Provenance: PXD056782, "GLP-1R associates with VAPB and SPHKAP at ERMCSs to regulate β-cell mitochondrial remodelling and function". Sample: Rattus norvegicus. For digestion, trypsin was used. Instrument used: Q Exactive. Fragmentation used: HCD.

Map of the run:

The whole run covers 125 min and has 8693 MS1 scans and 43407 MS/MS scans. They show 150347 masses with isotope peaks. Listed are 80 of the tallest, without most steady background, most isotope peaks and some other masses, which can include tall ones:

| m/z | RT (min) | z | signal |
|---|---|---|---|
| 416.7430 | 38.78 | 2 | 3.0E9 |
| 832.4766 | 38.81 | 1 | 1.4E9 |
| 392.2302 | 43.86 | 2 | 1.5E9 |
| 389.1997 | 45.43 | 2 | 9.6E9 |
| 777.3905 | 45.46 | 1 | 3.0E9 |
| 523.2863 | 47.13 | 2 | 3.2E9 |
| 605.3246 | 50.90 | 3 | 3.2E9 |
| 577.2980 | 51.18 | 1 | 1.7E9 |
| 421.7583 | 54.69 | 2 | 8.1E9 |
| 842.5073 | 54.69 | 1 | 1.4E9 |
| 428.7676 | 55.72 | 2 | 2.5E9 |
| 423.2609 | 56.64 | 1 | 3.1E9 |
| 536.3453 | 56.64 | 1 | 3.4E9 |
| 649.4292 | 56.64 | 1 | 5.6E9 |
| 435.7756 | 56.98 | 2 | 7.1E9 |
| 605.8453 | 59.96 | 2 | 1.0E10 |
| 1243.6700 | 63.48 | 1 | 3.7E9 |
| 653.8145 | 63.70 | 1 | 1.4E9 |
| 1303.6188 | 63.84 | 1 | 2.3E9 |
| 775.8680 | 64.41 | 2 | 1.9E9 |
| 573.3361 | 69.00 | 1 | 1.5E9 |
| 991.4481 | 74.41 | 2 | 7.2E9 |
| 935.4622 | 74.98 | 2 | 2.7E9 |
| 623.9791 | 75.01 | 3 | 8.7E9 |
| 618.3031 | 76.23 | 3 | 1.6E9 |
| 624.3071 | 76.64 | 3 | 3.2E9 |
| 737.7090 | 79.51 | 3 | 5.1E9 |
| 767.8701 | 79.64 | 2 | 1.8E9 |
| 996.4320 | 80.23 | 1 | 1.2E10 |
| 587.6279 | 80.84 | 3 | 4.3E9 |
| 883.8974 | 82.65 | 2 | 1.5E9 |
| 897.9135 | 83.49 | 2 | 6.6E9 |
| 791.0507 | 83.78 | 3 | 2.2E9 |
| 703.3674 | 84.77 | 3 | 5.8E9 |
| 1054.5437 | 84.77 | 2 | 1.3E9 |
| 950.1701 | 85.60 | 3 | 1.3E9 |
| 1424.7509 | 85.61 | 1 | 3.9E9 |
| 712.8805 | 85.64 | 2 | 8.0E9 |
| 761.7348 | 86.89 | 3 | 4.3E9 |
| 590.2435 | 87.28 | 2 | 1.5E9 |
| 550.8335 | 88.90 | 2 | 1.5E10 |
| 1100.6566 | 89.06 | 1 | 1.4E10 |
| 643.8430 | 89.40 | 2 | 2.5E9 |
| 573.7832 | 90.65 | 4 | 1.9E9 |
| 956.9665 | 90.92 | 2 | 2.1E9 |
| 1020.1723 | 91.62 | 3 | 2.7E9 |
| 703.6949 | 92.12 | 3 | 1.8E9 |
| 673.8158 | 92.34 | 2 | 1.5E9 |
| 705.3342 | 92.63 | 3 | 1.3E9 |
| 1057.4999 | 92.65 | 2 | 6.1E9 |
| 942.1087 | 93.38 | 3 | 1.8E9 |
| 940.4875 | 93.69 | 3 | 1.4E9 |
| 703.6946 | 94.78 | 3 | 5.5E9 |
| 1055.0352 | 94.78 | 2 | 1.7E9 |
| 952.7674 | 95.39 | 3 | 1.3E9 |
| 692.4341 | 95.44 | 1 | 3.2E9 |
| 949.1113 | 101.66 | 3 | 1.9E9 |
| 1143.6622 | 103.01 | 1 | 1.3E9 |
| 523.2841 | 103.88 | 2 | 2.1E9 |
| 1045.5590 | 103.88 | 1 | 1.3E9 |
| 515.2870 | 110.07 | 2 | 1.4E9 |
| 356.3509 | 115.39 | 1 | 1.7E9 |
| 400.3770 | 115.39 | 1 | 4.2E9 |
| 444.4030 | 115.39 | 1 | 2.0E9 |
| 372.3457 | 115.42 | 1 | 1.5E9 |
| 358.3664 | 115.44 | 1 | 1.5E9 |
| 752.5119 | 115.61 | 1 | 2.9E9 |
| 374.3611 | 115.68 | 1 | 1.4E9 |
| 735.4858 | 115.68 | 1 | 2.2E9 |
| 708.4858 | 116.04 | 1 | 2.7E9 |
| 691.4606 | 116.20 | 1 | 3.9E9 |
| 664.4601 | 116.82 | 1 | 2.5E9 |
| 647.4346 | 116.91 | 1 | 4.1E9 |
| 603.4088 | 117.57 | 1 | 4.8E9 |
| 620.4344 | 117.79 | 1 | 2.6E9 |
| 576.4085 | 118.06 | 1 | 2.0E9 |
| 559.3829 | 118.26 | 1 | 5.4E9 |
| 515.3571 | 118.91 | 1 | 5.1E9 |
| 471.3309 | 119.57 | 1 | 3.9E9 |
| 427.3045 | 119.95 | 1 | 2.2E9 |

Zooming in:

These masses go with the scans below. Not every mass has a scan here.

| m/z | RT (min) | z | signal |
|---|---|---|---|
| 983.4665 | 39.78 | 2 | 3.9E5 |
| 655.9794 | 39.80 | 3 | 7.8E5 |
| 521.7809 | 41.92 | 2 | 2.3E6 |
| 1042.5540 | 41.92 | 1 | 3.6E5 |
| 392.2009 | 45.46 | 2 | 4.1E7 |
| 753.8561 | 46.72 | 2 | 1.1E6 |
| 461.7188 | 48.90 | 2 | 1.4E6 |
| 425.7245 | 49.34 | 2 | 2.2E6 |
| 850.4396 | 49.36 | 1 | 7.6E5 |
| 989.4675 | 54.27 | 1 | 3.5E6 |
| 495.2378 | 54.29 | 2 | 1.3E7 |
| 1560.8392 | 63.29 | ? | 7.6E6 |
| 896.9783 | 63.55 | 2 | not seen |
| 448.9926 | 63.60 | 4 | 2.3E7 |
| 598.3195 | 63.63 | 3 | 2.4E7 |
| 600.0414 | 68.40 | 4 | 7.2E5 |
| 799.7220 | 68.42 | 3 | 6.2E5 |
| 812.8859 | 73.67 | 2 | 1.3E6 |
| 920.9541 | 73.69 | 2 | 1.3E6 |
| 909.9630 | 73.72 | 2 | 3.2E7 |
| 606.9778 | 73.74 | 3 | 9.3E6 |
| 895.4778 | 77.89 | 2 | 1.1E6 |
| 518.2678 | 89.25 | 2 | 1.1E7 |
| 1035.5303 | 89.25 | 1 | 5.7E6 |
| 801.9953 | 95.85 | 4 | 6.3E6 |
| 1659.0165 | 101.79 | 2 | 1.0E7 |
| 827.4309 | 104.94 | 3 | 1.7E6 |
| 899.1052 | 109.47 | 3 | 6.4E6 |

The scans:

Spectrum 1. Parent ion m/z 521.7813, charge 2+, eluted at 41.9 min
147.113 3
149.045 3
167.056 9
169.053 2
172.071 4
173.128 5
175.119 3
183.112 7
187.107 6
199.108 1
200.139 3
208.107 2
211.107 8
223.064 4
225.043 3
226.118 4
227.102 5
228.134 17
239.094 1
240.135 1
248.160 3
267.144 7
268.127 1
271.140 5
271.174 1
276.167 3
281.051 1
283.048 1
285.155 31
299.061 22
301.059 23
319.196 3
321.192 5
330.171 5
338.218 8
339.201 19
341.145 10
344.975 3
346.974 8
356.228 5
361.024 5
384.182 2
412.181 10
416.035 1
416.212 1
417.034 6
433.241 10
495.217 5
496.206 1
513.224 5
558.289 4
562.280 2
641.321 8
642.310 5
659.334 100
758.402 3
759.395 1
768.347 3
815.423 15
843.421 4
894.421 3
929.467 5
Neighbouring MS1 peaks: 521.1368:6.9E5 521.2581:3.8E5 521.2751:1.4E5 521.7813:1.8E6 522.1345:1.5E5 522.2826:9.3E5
Best candidate: LNGVPENATK
Confidence: near certain, 99%
Other possibilities: none
Peak annotations: y1 (147.113); int(NG) (172.071); int(PE-CO) (199.108); a2 (200.139); b2-NH3 (211.107); int(PE) (227.102); b2 (228.134); y2 (248.160); b3-H2O (267.144); b3-NH3 (268.127); int(NGV) (271.140); b3 (285.155); y3 (319.196); y6 2+ (330.171); int(PEN) (341.145); int(PENA) (412.181); y4-NH3 (416.212); y4 (433.241); y5 (562.280); y6-H2O (641.321); y6-NH3 (642.310); y6 (659.334); y7 (758.402); y8 (815.423); y9 (929.467)

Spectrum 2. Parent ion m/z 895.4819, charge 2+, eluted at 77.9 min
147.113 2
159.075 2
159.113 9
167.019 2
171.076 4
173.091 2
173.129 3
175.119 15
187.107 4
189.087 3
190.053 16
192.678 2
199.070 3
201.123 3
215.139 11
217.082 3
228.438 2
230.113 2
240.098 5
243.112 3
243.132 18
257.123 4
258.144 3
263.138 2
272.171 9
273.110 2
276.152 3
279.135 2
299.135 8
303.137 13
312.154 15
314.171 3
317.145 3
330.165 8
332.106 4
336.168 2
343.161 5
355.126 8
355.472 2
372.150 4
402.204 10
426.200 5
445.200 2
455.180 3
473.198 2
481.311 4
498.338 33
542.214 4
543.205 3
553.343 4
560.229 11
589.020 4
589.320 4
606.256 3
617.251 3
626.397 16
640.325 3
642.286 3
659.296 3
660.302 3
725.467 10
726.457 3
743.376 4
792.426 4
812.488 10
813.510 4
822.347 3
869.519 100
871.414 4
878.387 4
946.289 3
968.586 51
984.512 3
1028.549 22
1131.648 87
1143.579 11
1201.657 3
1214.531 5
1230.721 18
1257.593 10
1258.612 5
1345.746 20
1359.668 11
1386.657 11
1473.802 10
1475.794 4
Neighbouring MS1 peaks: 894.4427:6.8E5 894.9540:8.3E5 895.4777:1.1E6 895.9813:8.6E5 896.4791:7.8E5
Best candidate: STQQDVYVGSVQPILR
Confidence: very likely, 90%
Other possibilities: none
Peak annotations: int(SV-CO) (159.113); b2-H2O (171.076); y1 (175.119); int(SV) (187.107); b2 (189.087); int(TQ) (230.113); int(QQ) (257.123); int(VY) (263.138); b3-H2O (299.135); b3 (317.145); int(QDV) (343.161); int(QQD) (372.150); b4 (445.200); int(TQQD) (473.198); y4-NH3 (481.311); y4 (498.338); b5-H2O (542.214); b5-NH3 (543.205); b5 (560.229); y5 (626.397); b6 (659.296); y6 (725.467); y14-H2O 2+ (792.426); y8 (869.519); y9 (968.586); y10 (1131.648); y11 (1230.721); y12 (1345.746); y13 (1473.802)
Probable co-eluting peptide: LESVSEDPTQLAEIEK (2+, m/z 894.45): y1 (147.113); b2 (243.132); b3 (330.165); y5 (589.320); y10 (1143.579); y12 (1359.668)

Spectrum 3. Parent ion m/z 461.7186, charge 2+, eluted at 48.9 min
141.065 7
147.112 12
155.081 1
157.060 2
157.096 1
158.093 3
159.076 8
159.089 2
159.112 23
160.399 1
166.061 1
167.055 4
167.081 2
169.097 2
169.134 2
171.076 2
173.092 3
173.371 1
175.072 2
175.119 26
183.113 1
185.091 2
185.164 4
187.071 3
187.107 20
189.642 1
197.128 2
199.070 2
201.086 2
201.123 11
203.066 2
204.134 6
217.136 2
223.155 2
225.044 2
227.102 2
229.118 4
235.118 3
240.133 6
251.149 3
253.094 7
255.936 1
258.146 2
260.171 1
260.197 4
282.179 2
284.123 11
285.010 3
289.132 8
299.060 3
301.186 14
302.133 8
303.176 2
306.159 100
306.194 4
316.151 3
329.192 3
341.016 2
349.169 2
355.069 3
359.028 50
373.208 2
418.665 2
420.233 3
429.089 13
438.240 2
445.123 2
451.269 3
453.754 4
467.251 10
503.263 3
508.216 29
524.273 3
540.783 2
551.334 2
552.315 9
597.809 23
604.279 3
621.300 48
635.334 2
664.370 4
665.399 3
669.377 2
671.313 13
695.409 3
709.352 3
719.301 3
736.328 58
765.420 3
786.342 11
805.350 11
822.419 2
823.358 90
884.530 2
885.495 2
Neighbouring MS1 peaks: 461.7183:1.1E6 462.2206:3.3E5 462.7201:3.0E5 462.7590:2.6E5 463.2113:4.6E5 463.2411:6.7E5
Best candidate: VSDLSDMR
Confidence: near certain, 99%
Other possibilities: none
Peak annotations: y1-NH3 (158.093); a2 (159.112); b2-H2O (169.097); int(SD-CO) (175.072); y1 (175.119); int(LS-H2O) (183.113); b2 (187.107); int(LS) (201.123); int(SD) (203.066); int(DL) (229.118); b3-H2O (284.123); y2-NH3 (289.132); b3 (302.133); y2 (306.159); int(SDL) (316.151); y4 (508.216); y5-NH3 (604.279); y5 (621.300); y6-NH3 (719.301); y6 (736.328); y7-H2O (805.350); y7 (823.358)

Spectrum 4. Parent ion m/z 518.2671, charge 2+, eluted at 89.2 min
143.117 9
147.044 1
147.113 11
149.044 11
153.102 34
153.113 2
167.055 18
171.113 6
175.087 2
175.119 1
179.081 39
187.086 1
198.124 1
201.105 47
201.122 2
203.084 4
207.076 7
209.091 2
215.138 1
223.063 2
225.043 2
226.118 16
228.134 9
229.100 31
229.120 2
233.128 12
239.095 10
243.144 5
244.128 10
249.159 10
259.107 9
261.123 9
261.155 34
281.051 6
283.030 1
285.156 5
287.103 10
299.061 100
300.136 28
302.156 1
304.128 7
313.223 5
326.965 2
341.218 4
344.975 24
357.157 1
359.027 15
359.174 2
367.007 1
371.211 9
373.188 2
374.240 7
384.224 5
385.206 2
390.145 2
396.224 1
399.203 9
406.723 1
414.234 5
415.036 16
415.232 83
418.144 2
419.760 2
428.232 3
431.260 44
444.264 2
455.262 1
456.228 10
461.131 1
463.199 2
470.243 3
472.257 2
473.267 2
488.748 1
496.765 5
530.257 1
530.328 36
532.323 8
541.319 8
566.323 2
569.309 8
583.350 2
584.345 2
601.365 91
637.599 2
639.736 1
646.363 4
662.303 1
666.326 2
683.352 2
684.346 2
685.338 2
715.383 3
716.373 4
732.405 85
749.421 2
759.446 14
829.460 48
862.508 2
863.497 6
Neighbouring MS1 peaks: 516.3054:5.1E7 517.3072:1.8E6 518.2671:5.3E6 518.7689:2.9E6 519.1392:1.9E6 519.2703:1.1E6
Best candidate: [+43.0058]-YPMAVGLNK
Confidence: very likely, 85%
Other possibilities: none
Peak annotations: int(AV-CO) (143.117); y1 (147.113); int(AV) (171.113); a1 (179.081); int(PM-CO) (201.105); int(MA) (203.084); b1 (207.076); int(LN) (228.134); int(PM) (229.100); y2-H2O (243.144); y2-NH3 (244.128); y2 (261.155); int(GLN) (285.156); int(PMA) (300.136); b2 (304.128); int(AVGL) (341.218); int(MAVG) (359.174); y3 (374.240); int(VGLN) (384.224); int(PMAV) (399.203); y8-NH3 2+ (406.723); y4-NH3 (414.234); y8 2+ (415.232); y4 (431.260); int(PMAVG) (456.228); y5 (530.328); int(PMAVGL) (569.309); y6-NH3 (584.345); y6 (601.365); y7-NH3 (715.383); y7 (732.405); y8 (829.460)

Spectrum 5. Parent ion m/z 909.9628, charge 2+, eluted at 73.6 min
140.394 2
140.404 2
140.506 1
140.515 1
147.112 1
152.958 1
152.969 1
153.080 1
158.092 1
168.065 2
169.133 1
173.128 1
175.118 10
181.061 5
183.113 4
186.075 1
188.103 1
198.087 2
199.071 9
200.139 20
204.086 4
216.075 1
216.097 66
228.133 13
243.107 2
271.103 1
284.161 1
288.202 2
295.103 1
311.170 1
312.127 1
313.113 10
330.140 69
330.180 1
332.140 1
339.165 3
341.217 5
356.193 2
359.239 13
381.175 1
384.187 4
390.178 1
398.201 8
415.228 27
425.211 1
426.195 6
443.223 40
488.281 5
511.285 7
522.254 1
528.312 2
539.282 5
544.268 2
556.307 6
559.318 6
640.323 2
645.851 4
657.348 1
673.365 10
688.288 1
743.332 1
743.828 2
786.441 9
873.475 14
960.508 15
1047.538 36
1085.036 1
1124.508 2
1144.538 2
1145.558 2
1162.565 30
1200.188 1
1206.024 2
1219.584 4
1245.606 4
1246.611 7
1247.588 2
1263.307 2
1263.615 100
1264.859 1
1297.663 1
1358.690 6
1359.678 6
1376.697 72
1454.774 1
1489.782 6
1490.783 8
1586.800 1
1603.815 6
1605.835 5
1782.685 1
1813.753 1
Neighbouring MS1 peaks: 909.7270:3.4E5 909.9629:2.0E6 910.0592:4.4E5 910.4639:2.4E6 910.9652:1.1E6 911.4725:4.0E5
Best candidate: SQNIITDSSSLNAEAIR
Confidence: near certain, 99%
Other possibilities: none
Peak annotations: y1-NH3 (158.092); y1 (175.118); a2 (188.103); b2-H2O (198.087); b2-NH3 (199.071); int(NI-CO) (200.139); b2 (216.097); int(NI) (228.133); int(QN) (243.107); y2 (288.202); b3-H2O (312.127); b3-NH3 (313.113); b3 (330.140); int(NII) (341.217); int(QNI) (356.193); y3 (359.239); a4 (415.228); b4-H2O (425.211); b4-NH3 (426.195); b4 (443.223); y4 (488.281); a5 (528.312); b5-NH3 (539.282); b5 (556.307); y5 (559.318); b6-NH3 (640.323); b6 (657.348); y6 (673.365); y7 (786.441); y8 (873.475); y9 (960.508); y10 (1047.538); y11 (1162.565); y12-H2O (1245.606); y12 (1263.615); y13-H2O (1358.690); y13-NH3 (1359.678); y13 (1376.697); y14 (1489.782); y14 isotope (1490.783); y15-NH3 (1586.800); y15 (1603.815)

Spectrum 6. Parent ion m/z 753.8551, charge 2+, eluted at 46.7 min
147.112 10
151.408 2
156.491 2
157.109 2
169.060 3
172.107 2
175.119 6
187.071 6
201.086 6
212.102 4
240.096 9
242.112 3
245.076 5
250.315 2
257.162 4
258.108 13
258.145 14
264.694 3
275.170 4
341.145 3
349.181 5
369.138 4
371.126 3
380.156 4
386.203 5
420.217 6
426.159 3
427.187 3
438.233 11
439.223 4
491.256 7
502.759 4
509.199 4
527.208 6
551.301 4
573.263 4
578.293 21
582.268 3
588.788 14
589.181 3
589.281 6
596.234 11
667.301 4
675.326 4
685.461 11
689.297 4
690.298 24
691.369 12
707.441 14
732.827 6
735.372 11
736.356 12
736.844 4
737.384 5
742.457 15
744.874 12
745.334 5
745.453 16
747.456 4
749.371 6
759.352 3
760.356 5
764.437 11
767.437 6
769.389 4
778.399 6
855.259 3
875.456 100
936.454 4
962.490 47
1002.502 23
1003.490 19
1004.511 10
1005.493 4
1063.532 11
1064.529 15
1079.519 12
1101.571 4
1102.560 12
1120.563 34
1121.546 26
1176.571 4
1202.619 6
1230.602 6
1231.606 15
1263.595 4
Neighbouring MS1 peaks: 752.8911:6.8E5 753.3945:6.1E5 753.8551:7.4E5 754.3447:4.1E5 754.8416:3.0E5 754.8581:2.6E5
Best candidate: EGAEGTSPSLSAASSR
Confidence: near certain, 99%
Other possibilities: none
Peak annotations: y1-H2O (157.109); b2-H2O (169.060); y1 (175.119); b2 (187.071); int(AE) (201.086); b3-H2O (240.096); b3 (258.108); y3 (349.181); b4-H2O (369.138); y4 (420.217); b5-H2O (426.159); y9 2+ (438.233); y5 (491.256); b6-H2O (527.208); y6 (578.293); y7 (691.369); precursor-NH3 2+ (745.334); y8 (778.399); y9 (875.456); y10 (962.490); y11 (1063.532); y11 isotope (1064.529); y12-H2O (1102.560); y12 (1120.563); y13-H2O (1231.606)

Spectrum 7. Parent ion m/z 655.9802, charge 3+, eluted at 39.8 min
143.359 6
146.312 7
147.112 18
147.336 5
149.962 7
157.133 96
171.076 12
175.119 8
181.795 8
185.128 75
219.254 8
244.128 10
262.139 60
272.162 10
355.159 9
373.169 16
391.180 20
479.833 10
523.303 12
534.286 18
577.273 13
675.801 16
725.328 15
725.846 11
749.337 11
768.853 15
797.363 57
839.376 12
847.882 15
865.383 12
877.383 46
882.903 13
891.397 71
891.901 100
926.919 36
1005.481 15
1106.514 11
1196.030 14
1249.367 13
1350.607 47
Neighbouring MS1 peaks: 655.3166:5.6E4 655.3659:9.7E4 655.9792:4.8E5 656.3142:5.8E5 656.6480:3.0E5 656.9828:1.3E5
Best candidate: LASTGSVDETKENGSVEDK
Confidence: near certain, 99%
Other possibilities: none
Peak annotations: y1 (147.112); a2 (157.133); b2 (185.128); y2-H2O (244.128); y2 (262.139); b3 (272.162); y3-H2O (373.169); y3 (391.180); y5 (577.273); y12 2+ (675.801); y13 2+ (725.328); y14 2+ (768.853); y15 2+ (797.363); y16-NH3 2+ (839.376); y16 2+ (847.882); y8 (877.383); y17-NH3 2+ (882.903); y17 2+ (891.397); y17 2+ isotope (891.901); y18 2+ (926.919); y9 (1005.481); y10 (1106.514); y12 (1350.607)

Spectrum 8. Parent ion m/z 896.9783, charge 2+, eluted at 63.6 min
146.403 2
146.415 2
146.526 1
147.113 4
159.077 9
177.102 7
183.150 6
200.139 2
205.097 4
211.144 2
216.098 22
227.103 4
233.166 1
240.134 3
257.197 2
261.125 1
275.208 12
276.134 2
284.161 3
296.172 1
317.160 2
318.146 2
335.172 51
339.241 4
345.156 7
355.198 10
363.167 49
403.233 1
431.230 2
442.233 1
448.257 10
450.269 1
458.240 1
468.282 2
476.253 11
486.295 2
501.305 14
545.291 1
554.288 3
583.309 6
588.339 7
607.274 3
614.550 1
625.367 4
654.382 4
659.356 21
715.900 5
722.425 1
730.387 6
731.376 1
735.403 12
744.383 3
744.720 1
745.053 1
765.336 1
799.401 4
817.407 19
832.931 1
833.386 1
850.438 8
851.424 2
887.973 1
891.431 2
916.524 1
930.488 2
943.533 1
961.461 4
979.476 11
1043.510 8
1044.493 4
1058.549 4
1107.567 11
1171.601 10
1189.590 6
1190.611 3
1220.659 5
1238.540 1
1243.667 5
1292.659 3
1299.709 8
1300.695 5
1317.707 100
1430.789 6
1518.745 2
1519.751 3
Best candidate: SAGFIPIKEDFSPEKK
Confidence: near certain, 99%
Other possibilities: none
Peak annotations: y1 (147.113); b2 (159.077); int(GF-CO) (177.102); int(IP-CO) (183.150); int(GF) (205.097); int(IP) (211.144); b3 (216.098); int(PE) (227.103); y2-H2O (257.197); y2 (275.208); int(AGF) (276.134); a4 (335.172); int(PIK) (339.241); b4-H2O (345.156); int(PEK) (355.198); b4 (363.167); int(SPEK) (442.233); a5 (448.257); b5-H2O (458.240); int(PIKE) (468.282); b5 (476.253); y4 (501.305); y9-H2O 2+ (545.291); y9 2+ (554.288); int(PIKED) (583.309); y5 (588.339); y11 2+ (659.356); y12 2+ (715.900); y6 (735.403); y7 (850.438); precursor-H2O 2+ (887.973); b9 (943.533); y8-H2O (961.461); y8 (979.476); b10 (1058.549); y9 (1107.567); y10 (1220.659); b12 (1292.659); y11-H2O (1299.709); y11-NH3 (1300.695); y11 (1317.707); y12 (1430.789); b14 (1518.745); b14 isotope (1519.751)

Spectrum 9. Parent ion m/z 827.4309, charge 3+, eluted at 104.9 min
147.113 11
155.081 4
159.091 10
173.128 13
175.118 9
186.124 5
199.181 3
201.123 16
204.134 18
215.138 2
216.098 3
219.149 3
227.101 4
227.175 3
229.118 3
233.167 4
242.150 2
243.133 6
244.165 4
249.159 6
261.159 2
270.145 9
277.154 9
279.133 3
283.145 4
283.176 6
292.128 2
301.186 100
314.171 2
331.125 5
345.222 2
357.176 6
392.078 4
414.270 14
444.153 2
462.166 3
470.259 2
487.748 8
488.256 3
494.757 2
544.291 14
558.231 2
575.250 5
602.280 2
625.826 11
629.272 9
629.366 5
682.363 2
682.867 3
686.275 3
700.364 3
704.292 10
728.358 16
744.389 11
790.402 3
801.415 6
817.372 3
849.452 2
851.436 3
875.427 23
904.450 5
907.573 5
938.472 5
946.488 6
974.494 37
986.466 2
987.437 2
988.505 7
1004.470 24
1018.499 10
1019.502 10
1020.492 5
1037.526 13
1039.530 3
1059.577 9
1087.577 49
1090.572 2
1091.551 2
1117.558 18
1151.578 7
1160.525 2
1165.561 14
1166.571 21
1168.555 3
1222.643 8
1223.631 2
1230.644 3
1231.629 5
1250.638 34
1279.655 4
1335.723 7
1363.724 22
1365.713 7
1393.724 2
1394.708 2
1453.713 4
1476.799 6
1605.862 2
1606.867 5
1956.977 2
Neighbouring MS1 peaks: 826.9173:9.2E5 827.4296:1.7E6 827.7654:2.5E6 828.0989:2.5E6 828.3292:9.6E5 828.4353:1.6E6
Best candidate: VEREDVVFLYLIEMDSQLPGK
Confidence: near certain, 99%
Other possibilities: none
Peak annotations: y1 (147.113); int(PG) (155.081); y2-H2O (186.124); int(LI-CO) (199.181); a2 (201.123); y2 (204.134); int(IE-CO) (215.138); int(SQ) (216.098); int(LI) (227.175); b2 (229.118); int(FL-CO) (233.167); int(QL) (242.150); int(IE) (243.133); int(LY-CO) (249.159); int(FL) (261.159); int(LY) (277.154); y3-H2O (283.176); y3 (301.186); int(DVV) (314.171); int(DSQ) (331.125); y4 (414.270); int(MDSQ) (462.166); b8 2+ (487.748); b9 2+ (544.291); b10 2+ (625.826); y6 (629.366); b11 2+ (682.363); b11 2+ isotope (682.867); a6 (700.364); b6 (728.358); y7 (744.389); y8 (875.427); b8 (974.494); y9-H2O (986.466); y9-NH3 (987.437); y9 (1004.470); y18-H2O 2+ (1039.530); a9 (1059.577); b9 (1087.577); y10 (1117.558); a10 (1222.643); y11 (1230.644); b10 (1250.638); a11 (1335.723); b11 (1363.724); b12 (1476.799); b13 (1605.862)

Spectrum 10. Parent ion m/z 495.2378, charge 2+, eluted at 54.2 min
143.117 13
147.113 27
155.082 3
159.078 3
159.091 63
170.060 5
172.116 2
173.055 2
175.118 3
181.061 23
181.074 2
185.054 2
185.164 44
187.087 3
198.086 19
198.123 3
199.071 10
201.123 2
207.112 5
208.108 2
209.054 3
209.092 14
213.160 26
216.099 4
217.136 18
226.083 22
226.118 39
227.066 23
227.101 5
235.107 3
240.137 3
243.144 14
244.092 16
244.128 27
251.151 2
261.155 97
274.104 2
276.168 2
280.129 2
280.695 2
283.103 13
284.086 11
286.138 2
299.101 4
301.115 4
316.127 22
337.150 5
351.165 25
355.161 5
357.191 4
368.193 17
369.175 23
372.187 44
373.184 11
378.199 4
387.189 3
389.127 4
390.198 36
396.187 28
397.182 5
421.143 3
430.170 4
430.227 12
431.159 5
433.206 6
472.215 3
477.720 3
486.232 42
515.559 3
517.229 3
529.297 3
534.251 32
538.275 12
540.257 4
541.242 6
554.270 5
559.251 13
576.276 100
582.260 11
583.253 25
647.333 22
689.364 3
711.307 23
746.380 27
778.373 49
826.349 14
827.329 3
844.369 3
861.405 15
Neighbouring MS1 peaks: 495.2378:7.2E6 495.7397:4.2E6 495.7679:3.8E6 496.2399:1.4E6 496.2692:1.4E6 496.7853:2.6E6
Best candidate: QDGLWENK
Confidence: near certain, 99%
Other possibilities: none
Peak annotations: y1 (147.113); Imm-W (159.091); int(DG) (173.055); a2 (216.099); b2-H2O (226.083); b2-NH3 (227.066); y2-H2O (243.144); b2 (244.092); y2-NH3 (244.128); y2 (261.155); y4-NH3 2+ (280.129); b3-H2O (283.103); b3-NH3 (284.086); int(DGL) (286.138); b3 (301.115); int(WE) (316.127); int(GLW) (357.191); y3-H2O (372.187); y3 (390.198); b4-H2O (396.187); int(WEN) (430.170); int(DGLW) (472.215); precursor-H2O 2+ (486.232); y4-NH3 (559.251); y4 (576.276); b5-NH3 (583.253); y5 (689.364); b6-H2O (711.307); y6 (746.380); y7 (861.405)

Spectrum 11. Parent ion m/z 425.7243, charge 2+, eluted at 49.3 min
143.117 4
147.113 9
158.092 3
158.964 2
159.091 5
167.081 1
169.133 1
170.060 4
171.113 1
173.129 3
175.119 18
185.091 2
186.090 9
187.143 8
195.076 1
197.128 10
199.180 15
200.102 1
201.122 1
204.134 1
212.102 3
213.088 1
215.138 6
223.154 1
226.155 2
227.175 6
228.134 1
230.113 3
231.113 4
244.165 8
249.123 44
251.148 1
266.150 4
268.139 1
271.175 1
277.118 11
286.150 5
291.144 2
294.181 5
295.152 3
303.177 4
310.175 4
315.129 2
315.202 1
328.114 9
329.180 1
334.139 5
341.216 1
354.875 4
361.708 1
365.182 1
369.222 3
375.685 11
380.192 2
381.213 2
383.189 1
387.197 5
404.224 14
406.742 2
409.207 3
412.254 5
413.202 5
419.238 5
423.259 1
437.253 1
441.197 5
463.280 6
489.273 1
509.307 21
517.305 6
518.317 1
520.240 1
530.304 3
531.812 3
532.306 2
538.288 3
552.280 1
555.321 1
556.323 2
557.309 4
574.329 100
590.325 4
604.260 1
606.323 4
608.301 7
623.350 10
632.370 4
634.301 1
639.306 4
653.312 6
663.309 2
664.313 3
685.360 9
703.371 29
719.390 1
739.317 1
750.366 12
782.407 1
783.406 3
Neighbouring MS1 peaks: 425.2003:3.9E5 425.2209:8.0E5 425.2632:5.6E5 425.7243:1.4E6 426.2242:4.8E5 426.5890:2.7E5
Best candidate: FEGLTQR
Confidence: near certain, 99%
Other possibilities: none
Peak annotations: int(GL-CO) (143.117); y1-NH3 (158.092); int(GL) (171.113); y1 (175.119); int(LT-CO) (187.143); int(LT-H2O) (197.128); int(TQ-H2O) (212.102); int(LT) (215.138); int(TQ) (230.113); a2 (249.123); b2 (277.118); y2-NH3 (286.150); y2 (303.177); b3 (334.139); y3-NH3 (387.197); y3 (404.224); y4 (517.305); y5-H2O (556.323); y5 (574.329); y6-H2O (685.360); y6 (703.371)

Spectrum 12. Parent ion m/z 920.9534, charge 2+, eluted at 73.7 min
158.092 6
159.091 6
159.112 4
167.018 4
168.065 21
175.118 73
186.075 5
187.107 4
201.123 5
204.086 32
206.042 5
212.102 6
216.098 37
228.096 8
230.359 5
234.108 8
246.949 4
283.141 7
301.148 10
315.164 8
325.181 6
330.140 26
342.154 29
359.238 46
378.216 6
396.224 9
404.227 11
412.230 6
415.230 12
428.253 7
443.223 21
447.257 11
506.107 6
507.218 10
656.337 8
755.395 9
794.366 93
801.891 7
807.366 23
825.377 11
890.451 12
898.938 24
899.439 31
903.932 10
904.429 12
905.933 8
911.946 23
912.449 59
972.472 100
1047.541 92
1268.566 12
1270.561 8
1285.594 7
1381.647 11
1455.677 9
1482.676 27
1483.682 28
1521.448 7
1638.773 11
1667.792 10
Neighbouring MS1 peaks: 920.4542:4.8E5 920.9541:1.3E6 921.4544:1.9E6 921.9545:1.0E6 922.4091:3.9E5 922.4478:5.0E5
Best candidate: SQNIITDSSSLNAEAIR + a sodium ion in place of a proton (+21.982 Da) (site open)
Confidence: toss-up, 40%
Other possibilities: none
Peak annotations: y1-NH3 (158.092); y1 (175.118); int(SL) (201.123); b2 (216.098); int(SLN) (315.164); b3 (330.140); y3 (359.238); a4 (415.230); b4 (443.223); y6-NH3 (656.337); b7 (794.366); precursor-H2O 2+ (911.946); precursor-NH3 2+ (912.449); y10 (1047.541); y12-NH3 (1268.566); y12 (1285.594); y13-NH3 (1381.647); b14 (1482.676); b14 isotope (1483.682)

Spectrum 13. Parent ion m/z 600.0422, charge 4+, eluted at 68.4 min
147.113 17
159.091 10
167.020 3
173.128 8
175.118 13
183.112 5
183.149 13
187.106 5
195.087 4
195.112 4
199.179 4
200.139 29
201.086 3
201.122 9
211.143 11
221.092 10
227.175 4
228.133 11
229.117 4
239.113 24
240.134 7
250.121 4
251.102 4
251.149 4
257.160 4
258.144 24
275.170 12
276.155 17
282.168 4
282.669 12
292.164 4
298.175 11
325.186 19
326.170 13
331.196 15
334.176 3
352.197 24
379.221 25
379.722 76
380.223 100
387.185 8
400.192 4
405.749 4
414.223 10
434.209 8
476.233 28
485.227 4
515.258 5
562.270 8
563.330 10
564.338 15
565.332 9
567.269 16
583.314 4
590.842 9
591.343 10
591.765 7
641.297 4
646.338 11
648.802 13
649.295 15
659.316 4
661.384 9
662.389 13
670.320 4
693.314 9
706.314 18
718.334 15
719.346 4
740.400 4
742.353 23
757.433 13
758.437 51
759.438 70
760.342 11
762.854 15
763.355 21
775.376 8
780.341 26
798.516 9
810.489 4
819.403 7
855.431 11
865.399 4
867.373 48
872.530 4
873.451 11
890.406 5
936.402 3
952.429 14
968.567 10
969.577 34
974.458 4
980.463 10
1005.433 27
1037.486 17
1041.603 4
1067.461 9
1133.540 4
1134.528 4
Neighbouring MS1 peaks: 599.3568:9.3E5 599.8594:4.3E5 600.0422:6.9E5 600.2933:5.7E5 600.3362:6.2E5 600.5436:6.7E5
Best candidate: THIYSGTLLDYKDDEGIAEEK
Confidence: near certain, 99%
Other possibilities: none
Peak annotations: y1 (147.113); b2 (239.113); y2-H2O (258.144); y2 (276.155); b3 (352.197); y3-H2O (387.185); y4 (476.233); b4 (515.258); y10 2+ (567.269); b6-H2O (641.297); y6 (646.338); y11 2+ (648.802); b6 (659.316); y12 2+ (706.314); b7-H2O (742.353); y13 2+ (762.854); y13 2+ isotope (763.355); y7 (775.376); y14 2+ (819.403); b8-H2O (855.431); b8 (873.451); y8 (890.406); y9 (1005.433); y10 (1133.540)

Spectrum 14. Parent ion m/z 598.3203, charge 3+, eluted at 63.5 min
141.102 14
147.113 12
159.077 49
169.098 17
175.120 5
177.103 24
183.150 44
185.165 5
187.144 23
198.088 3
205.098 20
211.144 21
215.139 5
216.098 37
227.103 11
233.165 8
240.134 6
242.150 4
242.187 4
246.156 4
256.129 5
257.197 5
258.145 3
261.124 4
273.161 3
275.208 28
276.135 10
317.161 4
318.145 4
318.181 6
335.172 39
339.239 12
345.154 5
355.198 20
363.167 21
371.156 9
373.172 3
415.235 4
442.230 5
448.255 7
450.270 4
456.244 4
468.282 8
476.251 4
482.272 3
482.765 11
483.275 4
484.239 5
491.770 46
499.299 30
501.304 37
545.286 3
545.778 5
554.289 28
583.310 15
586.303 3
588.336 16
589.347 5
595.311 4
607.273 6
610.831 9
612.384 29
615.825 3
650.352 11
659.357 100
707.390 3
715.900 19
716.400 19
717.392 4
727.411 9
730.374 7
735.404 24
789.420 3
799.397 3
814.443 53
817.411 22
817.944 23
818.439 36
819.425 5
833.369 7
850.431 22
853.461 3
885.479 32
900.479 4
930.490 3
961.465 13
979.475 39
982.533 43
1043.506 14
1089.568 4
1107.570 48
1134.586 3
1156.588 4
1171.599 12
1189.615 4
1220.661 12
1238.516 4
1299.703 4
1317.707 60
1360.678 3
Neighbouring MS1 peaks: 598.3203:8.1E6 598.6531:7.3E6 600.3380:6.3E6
Same neutral mass as scan 8, at another charge and at about the same time. Shared peaks include that scan's y7, y8, y9, y9 2+, y10, y11, y11 2+ and y12 2+.
Best candidate: SAGFIPIKEDFSPEKK
Confidence: near certain, 99%
Other possibilities: none
Peak annotations: y1 (147.113); b2 (159.077); int(GF-CO) (177.103); int(IP-CO) (183.150); b3-H2O (198.088); int(GF) (205.098); int(IP) (211.144); b3 (216.098); int(PE) (227.103); int(KE-H2O) (240.134); y4-H2O 2+ (242.150); int(IK) (242.187); y2-H2O (257.197); int(KE) (258.145); y2 (275.208); int(AGF) (276.135); int(GFI) (318.181); a4 (335.172); int(PIK) (339.239); b4-H2O (345.154); int(PEK) (355.198); b4 (363.167); int(KED) (373.172); int(GFIP) (415.235); int(SPEK) (442.230); a5 (448.255); int(PIKE) (468.282); b5 (476.251); y4 (501.304); y9-H2O 2+ (545.286); y9-NH3 2+ (545.778); y9 2+ (554.289); int(PIKED) (583.310); y5 (588.336); y10 2+ (610.831); y11-H2O 2+ (650.352); y11 2+ (659.357); y12-NH3 2+ (707.390); y12 2+ (715.900); y12 2+ isotope (716.400); y6-H2O (717.392); int(PIKEDF) (730.374); y6 (735.404); y14 2+ (817.944); y14 2+ isotope (818.439); y7 (850.431); y15 2+ (853.461); y8-H2O (961.465); y8 (979.475); y9-H2O (1089.568); y9 (1107.570); y10 (1220.661); y11-H2O (1299.703); y11 (1317.707)

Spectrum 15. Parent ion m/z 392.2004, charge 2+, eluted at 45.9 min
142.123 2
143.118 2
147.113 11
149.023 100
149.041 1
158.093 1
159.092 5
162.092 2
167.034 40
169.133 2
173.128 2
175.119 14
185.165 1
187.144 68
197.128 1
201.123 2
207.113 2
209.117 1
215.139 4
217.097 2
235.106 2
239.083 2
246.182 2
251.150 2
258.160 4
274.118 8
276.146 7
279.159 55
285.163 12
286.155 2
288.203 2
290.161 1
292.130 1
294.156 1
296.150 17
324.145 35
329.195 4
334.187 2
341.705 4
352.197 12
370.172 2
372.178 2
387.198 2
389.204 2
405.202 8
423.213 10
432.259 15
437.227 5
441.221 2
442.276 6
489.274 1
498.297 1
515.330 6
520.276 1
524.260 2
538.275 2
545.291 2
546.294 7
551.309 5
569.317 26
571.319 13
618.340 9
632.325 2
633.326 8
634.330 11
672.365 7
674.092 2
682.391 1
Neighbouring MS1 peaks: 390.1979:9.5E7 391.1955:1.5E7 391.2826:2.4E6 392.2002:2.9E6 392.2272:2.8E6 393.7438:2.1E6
Best candidate: none found

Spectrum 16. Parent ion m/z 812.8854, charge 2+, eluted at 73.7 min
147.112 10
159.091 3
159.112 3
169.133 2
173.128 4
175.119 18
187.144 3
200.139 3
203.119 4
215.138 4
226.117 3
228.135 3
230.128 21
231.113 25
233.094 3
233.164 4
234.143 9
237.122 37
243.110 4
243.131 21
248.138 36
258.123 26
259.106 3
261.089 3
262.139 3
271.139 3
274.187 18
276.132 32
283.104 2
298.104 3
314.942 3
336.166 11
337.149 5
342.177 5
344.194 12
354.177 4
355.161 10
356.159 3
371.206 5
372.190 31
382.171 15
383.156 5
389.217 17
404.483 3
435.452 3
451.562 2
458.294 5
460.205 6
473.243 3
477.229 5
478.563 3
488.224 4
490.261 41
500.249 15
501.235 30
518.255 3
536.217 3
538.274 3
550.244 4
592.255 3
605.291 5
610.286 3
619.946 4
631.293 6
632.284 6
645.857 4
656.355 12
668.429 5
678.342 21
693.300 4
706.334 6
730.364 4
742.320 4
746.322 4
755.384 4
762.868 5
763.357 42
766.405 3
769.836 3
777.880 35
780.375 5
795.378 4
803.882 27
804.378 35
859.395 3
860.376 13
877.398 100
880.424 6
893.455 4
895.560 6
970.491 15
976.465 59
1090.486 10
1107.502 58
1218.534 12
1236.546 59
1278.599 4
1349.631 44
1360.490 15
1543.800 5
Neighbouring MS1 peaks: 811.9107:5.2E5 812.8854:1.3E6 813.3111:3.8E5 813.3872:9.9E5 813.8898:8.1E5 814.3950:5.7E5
Best candidate: QFIEMVNGTDSEVR
Confidence: near certain, 99%
Other possibilities: none
Peak annotations: y1 (175.119); int(IE-CO) (215.138); int(EM-CO) (233.094); int(IE) (243.131); a2 (248.138); b2-H2O (258.123); b2-NH3 (259.106); int(EM) (261.089); int(VNG) (271.139); y2 (274.187); b2 (276.132); b3-H2O (371.206); b3-NH3 (372.190); b3 (389.217); int(IEMV) (473.243); y4 (490.261); b4-H2O (500.249); b4-NH3 (501.235); b4 (518.255); y5 (605.291); b5-H2O (631.293); y6 (706.334); b6-H2O (730.364); y7-NH3 (746.322); y7 (763.357); precursor-H2O 2+ (803.882); precursor-NH3 2+ (804.378); y8-H2O (859.395); y8-NH3 (860.376); y8 (877.398); y9 (976.465); y10-NH3 (1090.486); y10 (1107.502); y11-H2O (1218.534); y11 (1236.546); y12 (1349.631)

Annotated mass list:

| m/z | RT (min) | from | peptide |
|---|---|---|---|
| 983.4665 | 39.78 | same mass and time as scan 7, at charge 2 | LASTGSVDETKENGSVEDK |
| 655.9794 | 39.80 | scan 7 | LASTGSVDETKENGSVEDK |
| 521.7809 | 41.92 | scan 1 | LNGVPENATK |
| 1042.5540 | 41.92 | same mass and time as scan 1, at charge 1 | LNGVPENATK |
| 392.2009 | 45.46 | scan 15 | not assigned |
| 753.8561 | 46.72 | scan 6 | EGAEGTSPSLSAASSR |
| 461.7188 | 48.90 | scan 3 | VSDLSDMR |
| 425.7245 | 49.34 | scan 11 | FEGLTQR |
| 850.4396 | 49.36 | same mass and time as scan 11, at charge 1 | FEGLTQR |
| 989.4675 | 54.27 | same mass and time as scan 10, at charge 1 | QDGLWENK |
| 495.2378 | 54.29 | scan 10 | QDGLWENK |
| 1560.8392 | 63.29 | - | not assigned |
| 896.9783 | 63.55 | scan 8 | SAGFIPIKEDFSPEKK |
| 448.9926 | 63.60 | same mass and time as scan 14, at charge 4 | SAGFIPIKEDFSPEKK |
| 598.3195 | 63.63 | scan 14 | SAGFIPIKEDFSPEKK |
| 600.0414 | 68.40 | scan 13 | THIYSGTLLDYKDDEGIAEEK |
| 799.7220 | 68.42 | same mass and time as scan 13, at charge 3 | THIYSGTLLDYKDDEGIAEEK |
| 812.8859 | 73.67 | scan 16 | QFIEMVNGTDSEVR |
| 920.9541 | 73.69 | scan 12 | SQNIITDSSSLNAEAIR with a sodium ion in place of a proton (+21.982 Da) (unlocalised) (only a guess) |
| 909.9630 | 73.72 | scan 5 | SQNIITDSSSLNAEAIR |
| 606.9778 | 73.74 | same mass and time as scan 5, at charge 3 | SQNIITDSSSLNAEAIR |
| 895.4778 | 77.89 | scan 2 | STQQDVYVGSVQPILR |
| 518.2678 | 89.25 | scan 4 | [+43.0058]-YPMAVGLNK |
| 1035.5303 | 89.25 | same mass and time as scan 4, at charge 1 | [+43.0058]-YPMAVGLNK |
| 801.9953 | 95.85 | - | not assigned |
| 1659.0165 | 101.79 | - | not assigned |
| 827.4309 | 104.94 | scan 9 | VEREDVVFLYLIEMDSQLPGK |
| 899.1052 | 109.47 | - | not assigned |